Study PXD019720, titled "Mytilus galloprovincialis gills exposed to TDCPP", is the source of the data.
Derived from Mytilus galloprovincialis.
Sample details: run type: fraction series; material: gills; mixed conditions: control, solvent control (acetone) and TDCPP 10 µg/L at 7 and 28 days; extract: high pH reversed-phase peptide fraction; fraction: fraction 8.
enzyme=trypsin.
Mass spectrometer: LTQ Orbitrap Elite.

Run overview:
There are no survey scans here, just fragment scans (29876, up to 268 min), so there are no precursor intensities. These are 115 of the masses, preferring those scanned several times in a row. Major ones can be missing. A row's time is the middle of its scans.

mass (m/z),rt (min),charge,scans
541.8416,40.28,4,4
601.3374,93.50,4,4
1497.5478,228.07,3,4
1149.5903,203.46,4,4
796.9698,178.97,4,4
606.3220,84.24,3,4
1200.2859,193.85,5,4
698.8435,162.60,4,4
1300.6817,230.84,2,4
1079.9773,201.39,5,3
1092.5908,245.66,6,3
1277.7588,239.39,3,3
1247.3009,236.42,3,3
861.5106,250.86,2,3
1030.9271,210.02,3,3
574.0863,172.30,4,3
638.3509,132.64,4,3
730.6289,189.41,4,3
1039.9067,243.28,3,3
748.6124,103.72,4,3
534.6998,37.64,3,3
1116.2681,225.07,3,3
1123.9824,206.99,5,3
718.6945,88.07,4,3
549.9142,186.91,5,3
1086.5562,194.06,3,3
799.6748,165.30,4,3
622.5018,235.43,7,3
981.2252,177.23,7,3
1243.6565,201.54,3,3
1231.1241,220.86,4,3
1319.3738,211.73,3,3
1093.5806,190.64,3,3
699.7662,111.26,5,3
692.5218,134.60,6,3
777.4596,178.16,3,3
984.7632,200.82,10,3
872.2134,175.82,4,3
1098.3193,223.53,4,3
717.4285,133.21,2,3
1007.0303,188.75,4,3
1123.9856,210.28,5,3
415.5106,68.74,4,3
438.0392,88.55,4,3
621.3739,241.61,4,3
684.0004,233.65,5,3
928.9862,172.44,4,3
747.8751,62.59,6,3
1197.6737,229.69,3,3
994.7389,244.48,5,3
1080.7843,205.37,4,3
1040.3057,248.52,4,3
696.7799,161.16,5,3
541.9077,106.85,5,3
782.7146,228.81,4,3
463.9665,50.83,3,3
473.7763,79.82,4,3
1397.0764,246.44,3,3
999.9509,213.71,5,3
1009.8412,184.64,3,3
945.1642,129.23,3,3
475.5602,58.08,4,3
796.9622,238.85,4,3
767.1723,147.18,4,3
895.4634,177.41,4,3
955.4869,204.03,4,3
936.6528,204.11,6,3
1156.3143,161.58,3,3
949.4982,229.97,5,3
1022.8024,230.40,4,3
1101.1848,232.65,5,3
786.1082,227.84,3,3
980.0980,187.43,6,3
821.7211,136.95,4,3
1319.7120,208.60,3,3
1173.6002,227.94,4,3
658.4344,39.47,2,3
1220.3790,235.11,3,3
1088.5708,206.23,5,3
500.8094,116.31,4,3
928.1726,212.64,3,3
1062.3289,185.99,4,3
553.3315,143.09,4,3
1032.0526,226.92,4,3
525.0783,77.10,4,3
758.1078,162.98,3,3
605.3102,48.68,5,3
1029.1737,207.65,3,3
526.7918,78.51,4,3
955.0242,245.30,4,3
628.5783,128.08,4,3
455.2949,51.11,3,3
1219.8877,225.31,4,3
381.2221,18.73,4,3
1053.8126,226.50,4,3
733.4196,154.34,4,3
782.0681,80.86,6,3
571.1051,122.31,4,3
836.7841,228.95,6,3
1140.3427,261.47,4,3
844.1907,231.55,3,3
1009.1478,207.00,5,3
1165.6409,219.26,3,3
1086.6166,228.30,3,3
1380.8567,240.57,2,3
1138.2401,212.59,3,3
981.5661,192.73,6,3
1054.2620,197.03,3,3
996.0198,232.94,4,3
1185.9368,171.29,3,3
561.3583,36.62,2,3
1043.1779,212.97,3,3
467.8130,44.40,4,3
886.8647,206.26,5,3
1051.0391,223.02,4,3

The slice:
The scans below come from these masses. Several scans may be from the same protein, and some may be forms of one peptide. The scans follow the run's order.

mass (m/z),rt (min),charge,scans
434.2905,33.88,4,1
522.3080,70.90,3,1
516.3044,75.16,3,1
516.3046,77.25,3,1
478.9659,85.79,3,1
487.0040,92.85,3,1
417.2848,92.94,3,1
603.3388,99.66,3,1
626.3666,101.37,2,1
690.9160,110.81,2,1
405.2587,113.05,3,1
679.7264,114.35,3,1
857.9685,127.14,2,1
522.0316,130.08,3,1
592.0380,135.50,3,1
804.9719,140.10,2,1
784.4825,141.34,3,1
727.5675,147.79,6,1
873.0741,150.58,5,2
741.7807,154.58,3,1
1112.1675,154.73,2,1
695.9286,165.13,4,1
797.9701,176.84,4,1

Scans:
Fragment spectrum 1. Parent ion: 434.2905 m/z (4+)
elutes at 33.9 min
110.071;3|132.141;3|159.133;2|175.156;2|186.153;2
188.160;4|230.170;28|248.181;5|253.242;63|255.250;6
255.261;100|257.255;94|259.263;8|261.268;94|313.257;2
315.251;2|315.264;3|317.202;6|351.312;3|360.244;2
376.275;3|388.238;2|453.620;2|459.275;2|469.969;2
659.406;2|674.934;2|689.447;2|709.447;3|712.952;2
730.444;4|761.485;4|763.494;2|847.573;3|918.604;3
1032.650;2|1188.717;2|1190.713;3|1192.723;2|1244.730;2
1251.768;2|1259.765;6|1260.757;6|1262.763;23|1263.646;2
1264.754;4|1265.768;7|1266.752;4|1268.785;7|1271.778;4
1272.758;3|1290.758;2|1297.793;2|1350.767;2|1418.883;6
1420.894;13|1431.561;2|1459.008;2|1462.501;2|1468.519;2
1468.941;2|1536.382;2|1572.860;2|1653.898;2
Assigned peaks: 376.275 -> y1 +K[TMT6plex]; 847.573 -> y4 +GGK[TMT6plex]; 918.604 -> y5 +A; 317.202 -> b1 +[TMT6plex]-S; 388.238 -> b2 +A; 459.275 -> b3 +A; 360.244 -> a2; 230.170 -> whole tag
Best candidate: [TMT6plex]-SAAK[TMT6plex]AGGK[TMT6plex]K[TMT6plex] (fairly high)

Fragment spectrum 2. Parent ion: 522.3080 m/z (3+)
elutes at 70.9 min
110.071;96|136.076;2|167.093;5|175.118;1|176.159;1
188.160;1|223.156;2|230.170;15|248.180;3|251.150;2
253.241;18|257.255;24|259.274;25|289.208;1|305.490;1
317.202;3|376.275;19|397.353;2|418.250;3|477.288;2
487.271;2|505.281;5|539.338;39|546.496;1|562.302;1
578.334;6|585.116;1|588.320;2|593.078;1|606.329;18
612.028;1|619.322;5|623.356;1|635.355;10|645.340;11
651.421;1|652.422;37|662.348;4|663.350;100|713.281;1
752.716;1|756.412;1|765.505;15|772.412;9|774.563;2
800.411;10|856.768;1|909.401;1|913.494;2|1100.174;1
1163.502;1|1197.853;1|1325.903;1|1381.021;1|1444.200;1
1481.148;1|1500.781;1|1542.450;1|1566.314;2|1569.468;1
Assigned peaks: 376.275 -> y1 +K[TMT6plex]; 539.338 -> y2 +Y; 652.422 -> y3 +I; 765.505 -> y4 +L; 317.202 -> b1 +[TMT6plex]-S; 418.250 -> b2 +T; 505.281 -> b3 +S; 606.329 -> b4 +T; 663.350 -> b5 +G; 800.411 -> b6 +H; 913.494 -> b7 +L; 487.271 -> b3-H2O; 588.320 -> b4-H2O; 645.340 -> b5-H2O; 289.208 -> a1; 477.288 -> a3; 578.334 -> a4; 635.355 -> a5; 772.412 -> a6; 223.156 -> int(HL-CO); 251.150 -> int(HL); 110.071 -> H immonium; 136.076 -> Y immonium; 230.170 -> whole tag
Best candidate: [TMT6plex]-STSTGHLIYK[TMT6plex] (high)

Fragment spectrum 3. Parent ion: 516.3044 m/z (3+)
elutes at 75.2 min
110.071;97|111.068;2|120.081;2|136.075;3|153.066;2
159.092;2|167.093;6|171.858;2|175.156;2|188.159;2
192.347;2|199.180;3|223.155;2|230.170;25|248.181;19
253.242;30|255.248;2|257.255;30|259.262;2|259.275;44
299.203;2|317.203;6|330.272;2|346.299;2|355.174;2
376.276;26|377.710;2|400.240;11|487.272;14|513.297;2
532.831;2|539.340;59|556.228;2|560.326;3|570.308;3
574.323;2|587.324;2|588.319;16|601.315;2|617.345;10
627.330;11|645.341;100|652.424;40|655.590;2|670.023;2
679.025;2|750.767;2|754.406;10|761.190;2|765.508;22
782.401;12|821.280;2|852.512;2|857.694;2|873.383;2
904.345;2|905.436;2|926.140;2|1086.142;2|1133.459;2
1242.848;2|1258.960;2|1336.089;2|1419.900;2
Assigned peaks: 376.276 -> y1 +K[TMT6plex]; 539.340 -> y2 +Y; 652.424 -> y3 +I; 765.508 -> y4 +L; 317.203 -> b1 +[TMT6plex]-S; 487.272 -> b3 +TS[Dehydrated]; 588.319 -> b4 +T; 645.341 -> b5 +G; 782.401 -> b6 +H; 400.240 -> b2-H2O; 570.308 -> b4-H2O; 627.330 -> b5-H2O; 560.326 -> a4; 617.345 -> a5; 754.406 -> a6; 110.071 -> H immonium; 136.075 -> Y immonium; 230.170 -> whole tag
Best candidate: [TMT6plex]-STS[Dehydrated]TGHLIYK[TMT6plex] (low) / [TMT6plex]-ST[Dehydrated]STGHLIYK[TMT6plex] (very low) / [TMT6plex]-STST[Dehydrated]GHLIYK[TMT6plex] (very low)

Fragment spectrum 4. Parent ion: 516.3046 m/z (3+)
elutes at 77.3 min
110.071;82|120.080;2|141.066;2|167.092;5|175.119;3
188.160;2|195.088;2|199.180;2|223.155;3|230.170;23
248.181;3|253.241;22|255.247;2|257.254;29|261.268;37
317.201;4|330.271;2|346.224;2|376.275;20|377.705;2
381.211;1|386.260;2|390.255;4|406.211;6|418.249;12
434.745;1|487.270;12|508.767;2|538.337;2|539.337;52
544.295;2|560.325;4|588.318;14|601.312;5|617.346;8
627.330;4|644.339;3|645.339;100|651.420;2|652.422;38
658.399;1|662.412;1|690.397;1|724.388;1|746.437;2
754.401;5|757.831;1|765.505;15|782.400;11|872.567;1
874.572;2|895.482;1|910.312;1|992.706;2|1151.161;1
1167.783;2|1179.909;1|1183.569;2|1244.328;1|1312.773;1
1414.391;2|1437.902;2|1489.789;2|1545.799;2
Against scan 2, this peptide measures about 18.01 Da lighter. The peaks in common include that scan's b1, b2, y1, y2, y3 and y4. Shifted by that mass: scan 2's b3 to 487.270, b4 to 588.318, b5 to 645.339, b6 to 782.400, b7 to 895.482.
Assigned peaks: 376.275 -> y1 +K[TMT6plex]; 539.337 -> y2 +Y; 652.422 -> y3 +I; 765.505 -> y4 +L; 317.201 -> b1 +[TMT6plex]-S; 418.249 -> b2 +T; 487.270 -> b3 +S[Dehydrated]; 588.318 -> b4 +T; 645.339 -> b5 +G; 782.400 -> b6 +H; 895.482 -> b7 +L; 627.330 -> b5-H2O; 390.255 -> a2; 560.325 -> a4; 617.346 -> a5; 754.401 -> a6; 167.092 -> int(GH-CO); 195.088 -> int(GH); 110.071 -> H immonium; 230.170 -> whole tag
Best candidate: [TMT6plex]-STS[Dehydrated]TGHLIYK[TMT6plex] (low) / [TMT6plex]-STST[Dehydrated]GHLIYK[TMT6plex] (very low)

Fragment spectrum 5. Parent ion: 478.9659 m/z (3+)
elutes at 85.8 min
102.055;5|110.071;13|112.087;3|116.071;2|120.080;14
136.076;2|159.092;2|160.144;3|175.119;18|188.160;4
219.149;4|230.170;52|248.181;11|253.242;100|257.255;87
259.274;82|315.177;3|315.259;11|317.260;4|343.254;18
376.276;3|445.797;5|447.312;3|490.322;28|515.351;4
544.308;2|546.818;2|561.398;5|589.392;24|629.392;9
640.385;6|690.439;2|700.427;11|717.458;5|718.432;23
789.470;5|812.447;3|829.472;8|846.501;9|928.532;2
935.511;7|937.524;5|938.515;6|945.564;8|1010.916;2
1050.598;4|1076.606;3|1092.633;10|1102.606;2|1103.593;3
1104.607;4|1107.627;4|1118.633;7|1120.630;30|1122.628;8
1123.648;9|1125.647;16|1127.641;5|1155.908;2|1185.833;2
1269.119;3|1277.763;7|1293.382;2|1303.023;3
Assigned peaks: 175.119 -> y1 +R; 717.458 -> y4 +ANK[TMT6plex]; 846.501 -> y5 +E; 945.564 -> y6 +V; 1092.633 -> y7 +F; 546.818 -> y7++; 343.254 -> b1 +[TMT6plex]-L; 490.322 -> b2 +F; 589.392 -> b3 +V; 718.432 -> b4 +E; 789.470 -> b5 +A; 515.351 -> y2-NH3; 629.392 -> y3-NH3; 829.472 -> y5-NH3; 928.532 -> y6-NH3; 700.427 -> b4-H2O; 315.259 -> a1; 561.398 -> a3; 690.439 -> a4; 102.055 -> E immonium; 112.087 -> R-NH3 immonium; 120.080 -> F immonium; 230.170 -> whole tag
Best candidate: [TMT6plex]-LFVEANK[TMT6plex]R (high)

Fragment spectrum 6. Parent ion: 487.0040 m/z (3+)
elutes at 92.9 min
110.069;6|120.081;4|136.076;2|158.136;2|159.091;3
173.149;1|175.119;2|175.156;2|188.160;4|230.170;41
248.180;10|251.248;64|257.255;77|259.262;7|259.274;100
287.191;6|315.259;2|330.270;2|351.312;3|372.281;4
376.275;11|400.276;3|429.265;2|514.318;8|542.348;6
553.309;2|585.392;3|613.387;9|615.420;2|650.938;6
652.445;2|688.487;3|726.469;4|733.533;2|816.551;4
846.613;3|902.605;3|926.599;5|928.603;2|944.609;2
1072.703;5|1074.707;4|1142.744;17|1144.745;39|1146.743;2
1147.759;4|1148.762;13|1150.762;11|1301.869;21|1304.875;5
Assigned peaks: 376.275 -> y1 +K[TMT6plex]; 733.533 -> y2 +K[TMT6plex]; 846.613 -> y3 +L; 287.191 -> b1 +[TMT6plex]-G; 400.276 -> b2 +I; 514.318 -> b3 +N; 613.387 -> b4 +V; 726.469 -> b5 +L; 372.281 -> a2; 585.392 -> a4; 230.170 -> whole tag
Best candidate: [TMT6plex]-GINVLK[TMT6plex]K[TMT6plex] (fairly high)

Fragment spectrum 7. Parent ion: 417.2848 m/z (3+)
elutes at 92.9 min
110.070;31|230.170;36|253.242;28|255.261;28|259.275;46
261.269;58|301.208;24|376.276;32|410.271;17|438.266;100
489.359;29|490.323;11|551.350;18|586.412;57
Assigned peaks: 376.276 -> y1 +K[TMT6plex]; 489.359 -> y2 +L; 586.412 -> y3 +P; 301.208 -> b1 +[TMT6plex]-A; 438.266 -> b2 +H; 551.350 -> b3 +I; 410.271 -> a2; 110.070 -> H immonium; 230.170 -> whole tag
Best candidate: [TMT6plex]-AHILPLK[TMT6plex] (fairly high)

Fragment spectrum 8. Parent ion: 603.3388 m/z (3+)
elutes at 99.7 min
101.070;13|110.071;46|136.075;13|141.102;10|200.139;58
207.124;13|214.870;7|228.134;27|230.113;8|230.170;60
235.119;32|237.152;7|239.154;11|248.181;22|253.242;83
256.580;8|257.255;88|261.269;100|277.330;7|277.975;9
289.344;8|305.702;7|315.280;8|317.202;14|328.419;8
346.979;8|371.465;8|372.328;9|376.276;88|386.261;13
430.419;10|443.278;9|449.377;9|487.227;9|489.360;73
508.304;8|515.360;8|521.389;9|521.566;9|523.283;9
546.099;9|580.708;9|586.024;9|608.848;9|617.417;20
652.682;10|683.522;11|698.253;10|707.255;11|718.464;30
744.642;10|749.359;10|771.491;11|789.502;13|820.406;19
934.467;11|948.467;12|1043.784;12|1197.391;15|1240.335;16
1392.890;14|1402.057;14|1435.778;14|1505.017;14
Assigned peaks: 376.276 -> y1 +K[TMT6plex]; 489.360 -> y2 +L; 617.417 -> y3 +Q; 718.464 -> y4 +T; 789.502 -> y5 +A; 228.134 -> b2 +NL; 820.406 -> b7; 948.467 -> b8 +Q; 771.491 -> y5-H2O; 200.139 -> a2; 487.227 -> int(WTQA); 101.070 -> Q immonium; 110.071 -> H immonium; 230.170 -> whole tag
Best candidate: NLAPHWTQAATQLK[TMT6plex] (high)

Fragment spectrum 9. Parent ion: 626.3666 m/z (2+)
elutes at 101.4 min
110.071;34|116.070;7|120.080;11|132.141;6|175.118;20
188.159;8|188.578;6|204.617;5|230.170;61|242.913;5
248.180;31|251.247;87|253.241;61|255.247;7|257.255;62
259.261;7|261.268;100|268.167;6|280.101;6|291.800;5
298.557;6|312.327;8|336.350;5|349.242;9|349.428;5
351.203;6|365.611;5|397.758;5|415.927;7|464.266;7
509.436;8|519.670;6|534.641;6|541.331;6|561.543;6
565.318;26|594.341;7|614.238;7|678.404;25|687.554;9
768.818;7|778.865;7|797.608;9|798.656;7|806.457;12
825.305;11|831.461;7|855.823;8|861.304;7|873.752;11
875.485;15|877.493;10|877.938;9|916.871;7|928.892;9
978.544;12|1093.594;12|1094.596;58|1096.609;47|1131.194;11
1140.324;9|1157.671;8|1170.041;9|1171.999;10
Assigned peaks: 175.118 -> y1 +R; 875.485 -> y8; 464.266 -> b2 +[TMT6plex]-FS; 565.318 -> b3 +T; 678.404 -> b4 +I; 806.457 -> b5 +Q; 877.493 -> b6 +A; 978.544 -> b7 +T; 349.242 -> a1; 120.080 -> F immonium; 230.170 -> whole tag
Best candidate: [TMT6plex]-FSTIQATVR (fairly high)

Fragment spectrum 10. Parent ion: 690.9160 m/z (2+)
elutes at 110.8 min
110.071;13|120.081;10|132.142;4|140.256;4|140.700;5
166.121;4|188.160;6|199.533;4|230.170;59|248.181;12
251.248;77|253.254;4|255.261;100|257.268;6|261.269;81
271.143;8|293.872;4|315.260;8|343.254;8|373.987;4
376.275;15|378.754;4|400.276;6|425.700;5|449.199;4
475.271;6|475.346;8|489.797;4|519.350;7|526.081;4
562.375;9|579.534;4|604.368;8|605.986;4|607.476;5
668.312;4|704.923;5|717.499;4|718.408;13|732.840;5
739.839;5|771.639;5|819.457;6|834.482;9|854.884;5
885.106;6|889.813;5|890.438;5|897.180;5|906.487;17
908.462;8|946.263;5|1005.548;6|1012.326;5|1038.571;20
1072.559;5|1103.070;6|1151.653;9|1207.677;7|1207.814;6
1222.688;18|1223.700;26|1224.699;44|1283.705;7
Assigned peaks: 376.275 -> y1 +K[TMT6plex]; 475.346 -> y2 +V; 562.375 -> y3 +S; 834.482 -> y6 +GNT; 1038.571 -> y8 +GF; 343.254 -> b1 +[TMT6plex]-L; 400.276 -> b2 +G; 604.368 -> b4 +FG; 718.408 -> b5 +N; 819.457 -> b6 +T; 906.487 -> b7 +S; 1005.548 -> b8 +V; 315.260 -> a1; 519.350 -> a3; 120.081 -> F immonium; 230.170 -> whole tag
Best candidate: [TMT6plex]-LGFGNTSVK[TMT6plex] (high)

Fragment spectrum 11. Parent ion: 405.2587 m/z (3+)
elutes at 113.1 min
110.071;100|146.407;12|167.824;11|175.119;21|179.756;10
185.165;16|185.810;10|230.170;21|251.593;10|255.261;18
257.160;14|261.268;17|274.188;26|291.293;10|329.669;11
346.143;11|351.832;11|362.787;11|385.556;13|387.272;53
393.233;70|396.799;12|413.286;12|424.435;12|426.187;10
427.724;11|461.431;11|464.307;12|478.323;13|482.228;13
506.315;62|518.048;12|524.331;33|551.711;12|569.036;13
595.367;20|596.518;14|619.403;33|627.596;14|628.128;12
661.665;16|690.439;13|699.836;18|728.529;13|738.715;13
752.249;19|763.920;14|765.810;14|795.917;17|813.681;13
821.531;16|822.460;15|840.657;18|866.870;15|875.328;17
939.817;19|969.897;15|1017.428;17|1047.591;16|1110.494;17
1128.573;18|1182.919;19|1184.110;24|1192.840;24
Assigned peaks: 175.119 -> y1 +R; 274.188 -> y2 +V; 387.272 -> y3 +L; 524.331 -> y4 +H; 595.367 -> y5 +A; 821.531 -> y7 +LL; 393.233 -> b1 +[TMT6plex]-Y; 506.315 -> b2 +L; 619.403 -> b3 +L; 690.439 -> b4 +A; 257.160 -> y2-NH3; 478.323 -> a2; 110.071 -> H immonium; 230.170 -> whole tag
Best candidate: [TMT6plex]-YLLAHLVR (high)

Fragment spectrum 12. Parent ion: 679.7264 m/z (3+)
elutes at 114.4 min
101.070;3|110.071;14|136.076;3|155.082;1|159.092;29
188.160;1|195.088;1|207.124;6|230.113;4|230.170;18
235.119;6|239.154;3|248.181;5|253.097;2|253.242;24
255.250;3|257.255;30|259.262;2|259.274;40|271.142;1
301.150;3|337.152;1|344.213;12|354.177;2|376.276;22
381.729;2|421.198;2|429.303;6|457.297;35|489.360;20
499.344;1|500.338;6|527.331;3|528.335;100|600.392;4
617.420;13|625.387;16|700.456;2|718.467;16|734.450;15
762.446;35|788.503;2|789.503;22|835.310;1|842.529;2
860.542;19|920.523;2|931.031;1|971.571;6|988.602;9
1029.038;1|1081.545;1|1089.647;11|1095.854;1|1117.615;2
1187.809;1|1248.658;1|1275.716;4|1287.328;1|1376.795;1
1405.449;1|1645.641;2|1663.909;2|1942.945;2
Against scan 8, the neutral mass is about 229.16 Da heavier. Shared peaks include scan 8's y1, y2, y3, y4 and y5. Shifted by that mass: scan 8's b2 to 457.297.
Assigned peaks: 376.276 -> y1 +K[TMT6plex]; 489.360 -> y2 +L; 617.420 -> y3 +Q; 718.467 -> y4 +T; 789.503 -> y5 +A; 860.542 -> y6 +A; 988.602 -> y7 +Q; 1089.647 -> y8 +T; 1275.716 -> y9 +W; 344.213 -> b1 +[TMT6plex]-N; 457.297 -> b2 +L; 528.335 -> b3 +A; 625.387 -> b4 +P; 762.446 -> b5 +H; 381.729 -> b5++; 600.392 -> y3-NH3; 700.456 -> y4-H2O; 842.529 -> y6-H2O; 971.571 -> y7-NH3; 429.303 -> a2; 500.338 -> a3; 734.450 -> a5; 207.124 -> int(PH-CO); 230.113 -> int(TQ); 235.119 -> int(PH); 271.142 -> int(QAA); 301.150 -> int(TQA); 421.198 -> int(PHW); 101.070 -> Q immonium; 110.071 -> H immonium; 159.092 -> W immonium; 230.170 -> whole tag
Best candidate: [TMT6plex]-NLAPHWTQAATQLK[TMT6plex] (high)

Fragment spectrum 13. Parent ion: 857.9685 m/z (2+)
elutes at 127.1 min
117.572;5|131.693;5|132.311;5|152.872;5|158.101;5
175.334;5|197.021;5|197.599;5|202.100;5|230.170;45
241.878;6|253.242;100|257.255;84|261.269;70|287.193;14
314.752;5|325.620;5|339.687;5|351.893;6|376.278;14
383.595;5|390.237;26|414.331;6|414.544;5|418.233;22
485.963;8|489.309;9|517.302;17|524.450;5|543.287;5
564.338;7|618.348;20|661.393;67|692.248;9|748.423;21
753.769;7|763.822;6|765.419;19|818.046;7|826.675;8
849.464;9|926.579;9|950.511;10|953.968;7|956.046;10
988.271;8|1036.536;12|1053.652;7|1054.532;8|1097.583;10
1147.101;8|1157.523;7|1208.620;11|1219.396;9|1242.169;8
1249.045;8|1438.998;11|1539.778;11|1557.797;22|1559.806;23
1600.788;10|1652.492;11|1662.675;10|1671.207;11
Assigned peaks: 376.278 -> y1 +K[TMT6plex]; 564.338 -> y3 +GM; 661.393 -> y4 +P; 748.423 -> y5 +S; 849.464 -> y6 +T; 950.511 -> y7 +T; 1097.583 -> y8 +F; 287.193 -> b1 +[TMT6plex]-G; 418.233 -> b2 +M; 517.302 -> b3 +V; 618.348 -> b4 +T; 765.419 -> b5 +F; 1054.532 -> b8 +TTS; 1208.620 -> b10 +PG; 1036.536 -> b8-H2O; 390.237 -> a2; 489.309 -> a3; 230.170 -> whole tag
Best candidate: [TMT6plex]-GMVTFTTSPGMK[TMT6plex] (high)

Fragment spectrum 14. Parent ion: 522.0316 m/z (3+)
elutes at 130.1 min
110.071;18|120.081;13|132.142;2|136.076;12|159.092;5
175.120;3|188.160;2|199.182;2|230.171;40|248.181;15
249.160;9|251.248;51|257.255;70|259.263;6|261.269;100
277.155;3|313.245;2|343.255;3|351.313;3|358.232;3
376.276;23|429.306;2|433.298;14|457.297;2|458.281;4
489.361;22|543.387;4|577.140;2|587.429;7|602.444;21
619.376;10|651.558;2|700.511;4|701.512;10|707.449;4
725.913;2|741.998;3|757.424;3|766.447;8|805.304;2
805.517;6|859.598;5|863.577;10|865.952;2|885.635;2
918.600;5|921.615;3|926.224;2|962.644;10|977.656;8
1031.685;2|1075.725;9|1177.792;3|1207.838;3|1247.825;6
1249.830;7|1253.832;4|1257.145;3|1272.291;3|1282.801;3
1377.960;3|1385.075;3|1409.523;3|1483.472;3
Assigned peaks: 376.276 -> y1 +K[TMT6plex]; 489.361 -> y2 +L; 602.444 -> y3 +L; 701.512 -> y4 +V; 977.656 -> y6 +LY; 587.429 -> b1 +[TMT6plex]-K[TMT6plex]; 700.511 -> b2 +L; 863.577 -> b3 +Y; 962.644 -> b4 +V; 1075.725 -> b5 +L; 136.076 -> Y immonium; 230.171 -> whole tag
Best candidate: [TMT6plex]-K[TMT6plex]LYVLLK[TMT6plex] (high)

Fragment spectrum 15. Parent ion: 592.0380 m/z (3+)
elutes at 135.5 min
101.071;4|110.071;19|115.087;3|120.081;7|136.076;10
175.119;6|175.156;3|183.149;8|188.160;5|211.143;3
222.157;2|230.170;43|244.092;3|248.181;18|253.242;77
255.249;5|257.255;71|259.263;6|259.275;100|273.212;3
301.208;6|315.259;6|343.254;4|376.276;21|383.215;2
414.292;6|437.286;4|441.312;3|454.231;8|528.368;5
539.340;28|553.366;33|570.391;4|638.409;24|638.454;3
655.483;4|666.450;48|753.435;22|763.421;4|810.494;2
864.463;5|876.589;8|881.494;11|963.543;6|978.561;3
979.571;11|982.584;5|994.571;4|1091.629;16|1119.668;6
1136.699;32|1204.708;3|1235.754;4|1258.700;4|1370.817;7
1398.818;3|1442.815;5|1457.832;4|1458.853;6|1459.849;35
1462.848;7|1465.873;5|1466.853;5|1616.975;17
Assigned peaks: 376.276 -> y1 +K[TMT6plex]; 539.340 -> y2 +Y; 638.409 -> y3 +V; 753.435 -> y4 +D; 881.494 -> y5 +Q; 994.571 -> y6 +L; 1091.629 -> y7 +P; 1204.708 -> y8 +L; 301.208 -> b1 +[TMT6plex]-A; 414.292 -> b2 +L; 570.391 -> b3 +R; 1136.699 -> b8; 1398.818 -> b10 +VY; 864.463 -> y5-NH3; 553.366 -> b3-NH3; 666.450 -> b4-NH3; 876.589 -> b6-NH3; 1119.668 -> b8-NH3; 273.212 -> a1; 454.231 -> int(PLQD); 101.071 -> Q immonium; 136.076 -> Y immonium; 230.170 -> whole tag
Best candidate: [TMT6plex]-ALRLPLQDVYK[TMT6plex] (high)

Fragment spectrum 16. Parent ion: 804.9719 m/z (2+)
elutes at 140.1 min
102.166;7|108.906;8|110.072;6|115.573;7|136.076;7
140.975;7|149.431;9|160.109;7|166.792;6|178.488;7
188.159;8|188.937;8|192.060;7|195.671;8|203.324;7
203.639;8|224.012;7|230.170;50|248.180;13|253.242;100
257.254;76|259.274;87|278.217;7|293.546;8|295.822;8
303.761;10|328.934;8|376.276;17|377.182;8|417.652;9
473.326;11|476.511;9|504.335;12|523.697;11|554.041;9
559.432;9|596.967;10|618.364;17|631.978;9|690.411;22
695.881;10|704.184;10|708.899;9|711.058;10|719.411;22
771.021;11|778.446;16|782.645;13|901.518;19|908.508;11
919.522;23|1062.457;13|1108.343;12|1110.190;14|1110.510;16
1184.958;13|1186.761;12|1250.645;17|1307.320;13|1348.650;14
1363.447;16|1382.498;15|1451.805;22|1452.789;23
Assigned peaks: 376.276 -> y1 +K[TMT6plex]; 504.335 -> y2 +Q; 690.411 -> y3 +W; 618.364 -> b4; 719.411 -> b5 +T; 919.522 -> b7 +SI; 901.518 -> b7-H2O; 230.170 -> whole tag
Best candidate: [TMT6plex]-TSSLTSIWQK[TMT6plex] (medium)

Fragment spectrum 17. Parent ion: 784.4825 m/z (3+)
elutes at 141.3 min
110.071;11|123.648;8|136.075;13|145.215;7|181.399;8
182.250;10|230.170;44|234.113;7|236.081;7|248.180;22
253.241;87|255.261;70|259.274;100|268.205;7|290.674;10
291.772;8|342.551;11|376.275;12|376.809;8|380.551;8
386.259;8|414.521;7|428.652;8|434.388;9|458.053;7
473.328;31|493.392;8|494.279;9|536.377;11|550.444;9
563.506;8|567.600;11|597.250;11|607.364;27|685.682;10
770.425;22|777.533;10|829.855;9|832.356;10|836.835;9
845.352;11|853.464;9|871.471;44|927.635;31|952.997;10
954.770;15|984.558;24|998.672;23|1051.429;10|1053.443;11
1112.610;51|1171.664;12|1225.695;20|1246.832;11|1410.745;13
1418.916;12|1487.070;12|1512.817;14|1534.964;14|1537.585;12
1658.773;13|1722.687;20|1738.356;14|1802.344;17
Assigned peaks: 376.275 -> y1 +K[TMT6plex]; 473.328 -> y2 +P; 927.635 -> y4 +PK[TMT6plex]; 998.672 -> y5 +A; 494.279 -> b2 +[TMT6plex]-TY; 607.364 -> b3 +L; 770.425 -> b4 +Y; 871.471 -> b5 +T; 984.558 -> b6 +L; 1112.610 -> b7 +Q; 1225.695 -> b8 +L; 853.464 -> b5-H2O; 136.075 -> Y immonium; 230.170 -> whole tag
Best candidate: [TMT6plex]-TYLYTLQLQAPK[TMT6plex]PK[TMT6plex] (high)

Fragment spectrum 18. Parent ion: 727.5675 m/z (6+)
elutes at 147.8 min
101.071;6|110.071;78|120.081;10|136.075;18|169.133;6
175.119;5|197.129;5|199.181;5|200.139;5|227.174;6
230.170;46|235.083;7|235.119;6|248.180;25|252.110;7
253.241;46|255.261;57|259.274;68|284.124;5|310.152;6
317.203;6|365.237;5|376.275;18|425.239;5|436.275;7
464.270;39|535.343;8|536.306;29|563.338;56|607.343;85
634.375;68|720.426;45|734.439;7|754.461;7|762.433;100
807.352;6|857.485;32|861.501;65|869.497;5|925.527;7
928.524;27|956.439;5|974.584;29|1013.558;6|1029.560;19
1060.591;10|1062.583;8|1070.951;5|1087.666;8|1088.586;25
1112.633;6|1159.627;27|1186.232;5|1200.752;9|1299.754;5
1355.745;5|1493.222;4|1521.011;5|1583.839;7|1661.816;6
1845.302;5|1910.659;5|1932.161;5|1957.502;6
Assigned peaks: 376.275 -> y1 +K[TMT6plex]; 536.306 -> y2 +C[Carbamidomethyl]; 607.343 -> y3 +A; 720.426 -> y4 +I; 857.485 -> y5 +H; 928.524 -> y6 +A; 1029.560 -> y7 +T; 317.203 -> b1 +[TMT6plex]-S; 464.270 -> b2 +F; 563.338 -> b3 +V; 634.375 -> b4 +A; 762.433 -> b5 +Q; 861.501 -> b6 +V; 974.584 -> b7 +I; 1087.666 -> b8 +I; 1200.752 -> b9 +L; 436.275 -> a2; 535.343 -> a3; 734.439 -> a5; 169.133 -> int(PV-CO); 197.129 -> int(PV); 199.181 -> int(II-CO); 227.174 -> int(II); 235.119 -> int(HP); 252.110 -> int(NH); 284.124 -> int(PGE); 310.152 -> int(HTA); 425.239 -> int(PVLD); 754.461 -> int(PGEIK[TMT6plex]); 101.071 -> Q immonium; 110.071 -> H immonium; 120.081 -> F immonium; 136.075 -> Y immonium; 230.170 -> whole tag
Best candidate: [TMT6plex]-SFVAQVIILNHPGEIK[TMT6plex]NGYAPVLDC[Carbamidomethyl]HTAHIAC[Carbamidomethyl]K[TMT6plex] (high)

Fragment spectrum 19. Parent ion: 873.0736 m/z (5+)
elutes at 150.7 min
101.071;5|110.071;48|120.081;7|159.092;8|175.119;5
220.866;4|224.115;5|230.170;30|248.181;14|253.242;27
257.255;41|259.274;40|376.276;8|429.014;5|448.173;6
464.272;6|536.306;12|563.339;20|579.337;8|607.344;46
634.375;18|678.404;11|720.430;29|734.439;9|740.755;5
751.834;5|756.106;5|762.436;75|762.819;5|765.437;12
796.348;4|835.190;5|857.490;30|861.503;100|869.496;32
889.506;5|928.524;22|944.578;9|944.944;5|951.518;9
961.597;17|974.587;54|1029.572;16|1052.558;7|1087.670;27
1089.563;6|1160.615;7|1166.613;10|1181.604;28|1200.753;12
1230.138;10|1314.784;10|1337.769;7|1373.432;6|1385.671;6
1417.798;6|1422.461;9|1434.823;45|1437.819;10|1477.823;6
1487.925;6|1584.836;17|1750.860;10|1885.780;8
Compared with scan 18, this peptide measures about 0.97 Da heavier. Shared peaks include that scan's b9, y1, y2, y3, y4, y5, y6 and y7.
Assigned peaks: 376.276 -> y1 +K[TMT6plex]; 536.306 -> y2 +C[Carbamidomethyl]; 607.344 -> y3 +A; 720.430 -> y4 +I; 857.490 -> y5 +H; 928.524 -> y6 +A; 1029.572 -> y7 +T; 464.272 -> b2 +[TMT6plex]-SF; 563.339 -> b3 +V; 634.375 -> b4 +A; 762.436 -> b5 +Q; 861.503 -> b6 +V; 974.587 -> b7 +I; 1087.670 -> b8 +I; 1200.753 -> b9 +L; 1434.823 -> b11-NH3; 734.439 -> a5; 869.496 -> int(PGEIK[TMT6plex]N[Deamidated]); 101.071 -> Q immonium; 110.071 -> H immonium; 120.081 -> F immonium; 230.170 -> whole tag
Best candidate: [TMT6plex]-SFVAQVIILNHPGEIK[TMT6plex]N[Deamidated]GYAPVLDC[Carbamidomethyl]HTAHIAC[Carbamidomethyl]K[TMT6plex] (fairly high)

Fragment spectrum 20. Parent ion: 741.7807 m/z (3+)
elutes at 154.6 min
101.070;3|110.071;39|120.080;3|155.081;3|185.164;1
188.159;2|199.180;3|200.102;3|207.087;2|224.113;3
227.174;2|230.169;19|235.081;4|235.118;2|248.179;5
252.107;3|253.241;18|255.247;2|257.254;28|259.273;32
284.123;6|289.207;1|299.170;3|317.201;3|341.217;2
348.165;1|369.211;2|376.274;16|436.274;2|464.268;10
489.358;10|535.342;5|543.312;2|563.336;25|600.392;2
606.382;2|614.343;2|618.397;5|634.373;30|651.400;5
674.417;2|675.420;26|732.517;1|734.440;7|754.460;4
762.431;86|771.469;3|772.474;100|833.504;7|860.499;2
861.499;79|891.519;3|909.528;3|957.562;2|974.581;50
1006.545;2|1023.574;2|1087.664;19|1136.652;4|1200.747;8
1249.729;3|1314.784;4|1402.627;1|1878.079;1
Compared with scan 18, this peptide measures about 2137.04 Da lighter. Recurring here: that scan's b3, b4, b5, b6, b7, b8, b9 and y1.
Assigned peaks: 376.274 -> y1 +K[TMT6plex]; 489.358 -> y2 +I; 618.397 -> y3 +E; 675.420 -> y4 +G; 772.474 -> y5 +P; 909.528 -> y6 +H; 1023.574 -> y7 +N; 1136.652 -> y8 +L; 1249.729 -> y9 +I; 317.201 -> b1 +[TMT6plex]-S; 464.268 -> b2 +F; 563.336 -> b3 +V; 634.373 -> b4 +A; 762.431 -> b5 +Q; 861.499 -> b6 +V; 974.581 -> b7 +I; 1087.664 -> b8 +I; 1200.747 -> b9 +L; 1314.784 -> b10 +N; 600.392 -> y3-H2O; 754.460 -> y5-H2O; 891.519 -> y6-H2O; 1006.545 -> y7-NH3; 957.562 -> b7-NH3; 289.207 -> a1; 436.274 -> a2; 535.342 -> a3; 606.382 -> a4; 734.440 -> a5; 833.504 -> a6; 155.081 -> int(PG); 199.180 -> int(II-CO); 200.102 -> int(AQ); 224.113 -> int(NH-CO); 227.174 -> int(II); 235.118 -> int(HP); 252.107 -> int(NH); 284.123 -> int(PGE); 299.170 -> int(VAQ); 341.217 -> int(QVI); 101.070 -> Q immonium; 110.071 -> H immonium; 120.080 -> F immonium; 230.169 -> whole tag
Best candidate: [TMT6plex]-SFVAQVIILNHPGEIK[TMT6plex] (high)

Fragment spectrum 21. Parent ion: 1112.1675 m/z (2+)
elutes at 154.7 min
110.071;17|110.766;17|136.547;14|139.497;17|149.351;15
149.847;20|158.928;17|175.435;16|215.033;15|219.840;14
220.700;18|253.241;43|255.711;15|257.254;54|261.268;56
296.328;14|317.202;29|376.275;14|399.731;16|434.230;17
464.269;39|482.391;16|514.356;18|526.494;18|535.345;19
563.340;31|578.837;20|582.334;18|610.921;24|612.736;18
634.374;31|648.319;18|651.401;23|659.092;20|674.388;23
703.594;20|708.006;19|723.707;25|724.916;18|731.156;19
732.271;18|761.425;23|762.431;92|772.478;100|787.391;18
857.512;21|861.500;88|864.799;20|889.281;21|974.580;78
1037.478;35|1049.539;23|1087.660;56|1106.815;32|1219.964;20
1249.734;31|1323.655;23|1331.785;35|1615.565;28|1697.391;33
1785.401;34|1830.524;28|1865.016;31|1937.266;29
Same neutral mass as scan 20, in a different charge state and at about the same time. The peaks in common include scan 20's b4, b5, b6, b7, b8, y1, y5 and y9.
Assigned peaks: 376.275 -> y1 +K[TMT6plex]; 772.478 -> y5; 1249.734 -> y9; 317.202 -> b1 +[TMT6plex]-S; 464.269 -> b2 +F; 563.340 -> b3 +V; 634.374 -> b4 +A; 762.431 -> b5 +Q; 861.500 -> b6 +V; 974.580 -> b7 +I; 1087.660 -> b8 +I; 535.345 -> a3; 110.071 -> H immonium
Best candidate: [TMT6plex]-SFVAQVIILNHPGEIK[TMT6plex] (high)

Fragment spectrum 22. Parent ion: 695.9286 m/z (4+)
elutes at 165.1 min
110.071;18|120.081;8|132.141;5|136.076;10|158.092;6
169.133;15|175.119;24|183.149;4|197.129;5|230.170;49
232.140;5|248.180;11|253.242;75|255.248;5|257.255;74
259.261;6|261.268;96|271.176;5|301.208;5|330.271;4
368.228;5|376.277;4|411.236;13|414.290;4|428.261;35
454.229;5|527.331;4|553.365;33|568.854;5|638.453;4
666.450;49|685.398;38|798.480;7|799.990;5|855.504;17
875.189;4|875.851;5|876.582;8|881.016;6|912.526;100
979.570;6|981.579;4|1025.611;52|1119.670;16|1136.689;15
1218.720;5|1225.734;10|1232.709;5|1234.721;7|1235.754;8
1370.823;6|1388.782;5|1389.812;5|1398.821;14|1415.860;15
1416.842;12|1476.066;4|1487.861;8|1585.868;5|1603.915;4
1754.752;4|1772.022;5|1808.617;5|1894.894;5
Compared with scan 15, this peptide measures about 1006.59 Da heavier. Shared peaks include scan 15's b1, b2, b8 and b10.
Assigned peaks: 175.119 -> y1 +R; 232.140 -> y2 +G; 428.261 -> y4 +PV; 527.331 -> y5 +V; 685.398 -> y7 +GT; 798.480 -> y8 +I; 855.504 -> y9 +G; 912.526 -> y10 +G; 1025.611 -> y11 +I; 301.208 -> b1 +[TMT6plex]-A; 414.290 -> b2 +L; 1136.689 -> b8; 568.854 -> b8++; 1235.754 -> b9 +V; 1398.821 -> b10 +Y; 1225.734 -> b19++; 158.092 -> y1-NH3; 411.236 -> y4-NH3; 553.365 -> b3-NH3; 666.450 -> b4-NH3; 876.582 -> b6-NH3; 1119.670 -> b8-NH3; 169.133 -> int(VP-CO); 197.129 -> int(VP); 454.229 -> int(PLQD); 136.076 -> Y immonium; 230.170 -> whole tag
Best candidate: [TMT6plex]-ALRLPLQDVYK[TMT6plex]IGGIGTVPVGR (high)

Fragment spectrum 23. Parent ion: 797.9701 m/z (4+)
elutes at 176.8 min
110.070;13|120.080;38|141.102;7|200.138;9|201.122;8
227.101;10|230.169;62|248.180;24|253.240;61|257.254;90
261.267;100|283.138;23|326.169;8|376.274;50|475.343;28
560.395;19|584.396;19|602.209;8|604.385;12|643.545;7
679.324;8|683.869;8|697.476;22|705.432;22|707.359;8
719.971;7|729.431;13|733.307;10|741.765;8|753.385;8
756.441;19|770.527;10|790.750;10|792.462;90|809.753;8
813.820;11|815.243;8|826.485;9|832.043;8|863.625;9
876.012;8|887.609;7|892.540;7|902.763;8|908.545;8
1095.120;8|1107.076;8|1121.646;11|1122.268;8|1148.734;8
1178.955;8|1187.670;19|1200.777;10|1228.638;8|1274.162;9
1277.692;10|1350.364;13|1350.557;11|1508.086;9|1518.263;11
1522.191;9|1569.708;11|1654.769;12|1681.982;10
Assigned peaks: 376.274 -> y1 +K[TMT6plex]; 475.343 -> y2 +V; 604.385 -> y3 +E; 705.432 -> y4 +T; 792.462 -> y5 +S; 1187.670 -> y9; 729.431 -> b5; 892.540 -> b13++; 283.138 -> int(PAN); 120.080 -> F immonium; 230.169 -> whole tag
Best candidate: [TMT6plex]-VETGIIK[TMT6plex]PGMVVTFAPANISTEVK[TMT6plex] (fairly high)

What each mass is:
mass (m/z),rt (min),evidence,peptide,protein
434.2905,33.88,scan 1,[TMT6plex]-SAAK[TMT6plex]AGGK[TMT6plex]K[TMT6plex],EF1-alpha
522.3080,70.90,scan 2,[TMT6plex]-STSTGHLIYK[TMT6plex],EF1-alpha
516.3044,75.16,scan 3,[TMT6plex]-STS[Dehydrated]TGHLIYK[TMT6plex] (site uncertain),EF1-alpha
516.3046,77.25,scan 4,[TMT6plex]-STS[Dehydrated]TGHLIYK[TMT6plex] (site uncertain),EF1-alpha
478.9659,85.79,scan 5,[TMT6plex]-LFVEANK[TMT6plex]R,Uncharacterized protein (A0A8B6CYA5)
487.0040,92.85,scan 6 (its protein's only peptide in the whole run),[TMT6plex]-GINVLK[TMT6plex]K[TMT6plex],Dynein axonemal light chain 1 (A0A8B6GI86) (rests on one peptide)
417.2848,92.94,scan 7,[TMT6plex]-AHILPLK[TMT6plex],TLDc domain-containing protein (A0A8B6CYY9)
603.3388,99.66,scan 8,NLAPHWTQAATQLK[TMT6plex],protein disulfide-isomerase (A0A8B6FXU3)
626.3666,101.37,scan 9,[TMT6plex]-FSTIQATVR,Chromatin target of PRMT1 protein C-terminal domain-containing protein (A0A3L5TT21)
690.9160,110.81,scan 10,[TMT6plex]-LGFGNTSVK[TMT6plex],Chromatin target of PRMT1 protein C-terminal domain-containing protein (A0A3L5TT21)
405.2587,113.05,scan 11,[TMT6plex]-YLLAHLVR,Beta-chimaerin (A0A8B6GY58)
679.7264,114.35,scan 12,[TMT6plex]-NLAPHWTQAATQLK[TMT6plex],protein disulfide-isomerase (A0A8B6FXU3)
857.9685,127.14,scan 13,[TMT6plex]-GMVTFTTSPGMK[TMT6plex],Uncharacterized protein (A0A8B6CYA5)
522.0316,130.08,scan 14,[TMT6plex]-K[TMT6plex]LYVLLK[TMT6plex],protein disulfide-isomerase (A0A8B6FXU3)
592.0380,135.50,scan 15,[TMT6plex]-ALRLPLQDVYK[TMT6plex],EF1-alpha
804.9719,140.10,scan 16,[TMT6plex]-TSSLTSIWQK[TMT6plex] (uncertain),"Uncharacterized protein (A0A8B6CYA5), if the peptide is right"
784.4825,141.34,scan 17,[TMT6plex]-TYLYTLQLQAPK[TMT6plex]PK[TMT6plex],Beta-chimaerin (A0A8B6GY58)
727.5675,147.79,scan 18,[TMT6plex]-SFVAQVIILNHPGEIK[TMT6plex]NGYAPVLDC[Carbamidomethyl]HTAHIAC[Carbamidomethyl]K[TMT6plex],EF1-alpha
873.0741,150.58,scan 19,[TMT6plex]-SFVAQVIILNHPGEIK[TMT6plex]N[Deamidated]GYAPVLDC[Carbamidomethyl]HTAHIAC[Carbamidomethyl]K[TMT6plex],EF1-alpha
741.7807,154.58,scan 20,[TMT6plex]-SFVAQVIILNHPGEIK[TMT6plex],EF1-alpha
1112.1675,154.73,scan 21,[TMT6plex]-SFVAQVIILNHPGEIK[TMT6plex],EF1-alpha
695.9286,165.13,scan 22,[TMT6plex]-ALRLPLQDVYK[TMT6plex]IGGIGTVPVGR,EF1-alpha
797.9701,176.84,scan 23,[TMT6plex]-VETGIIK[TMT6plex]PGMVVTFAPANISTEVK[TMT6plex],EF1-alpha

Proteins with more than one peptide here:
- Scans 1, 2, 3, 4, 15, 18, 19, 20, 21, 22 and 23: 7 peptides of Elongation factor 1-alpha (EF1-alpha, Q6BD10). These scans cover residues 21-30, 245-290, 339-371 and 454-462 of its 462 residues.
- Scans 5 and 13: 2 peptides of Uncharacterized protein (MGAL_10B032120, A0A8B6CYA5). These scans cover residues 487-506 of its 856 residues. Scan 16 may belong here too.
- Scans 8, 12 and 14: 2 peptides of protein disulfide-isomerase (MGAL_10B043772, A0A8B6FXU3). These scans cover residues 154-167 and 337-343 of its 407 residues.
- Scans 9 and 10: 2 peptides of Chromatin target of PRMT1 protein C-terminal domain-containing protein (AM593_05194, A0A3L5TT21). These scans cover residues 21-29 and 82-90 of its 209 residues.
- Scans 11 and 17: 2 peptides of Beta-chimaerin (MGAL_10B043909, A0A8B6GY58). These scans cover residues 41-54 and 428-435 of its 523 residues.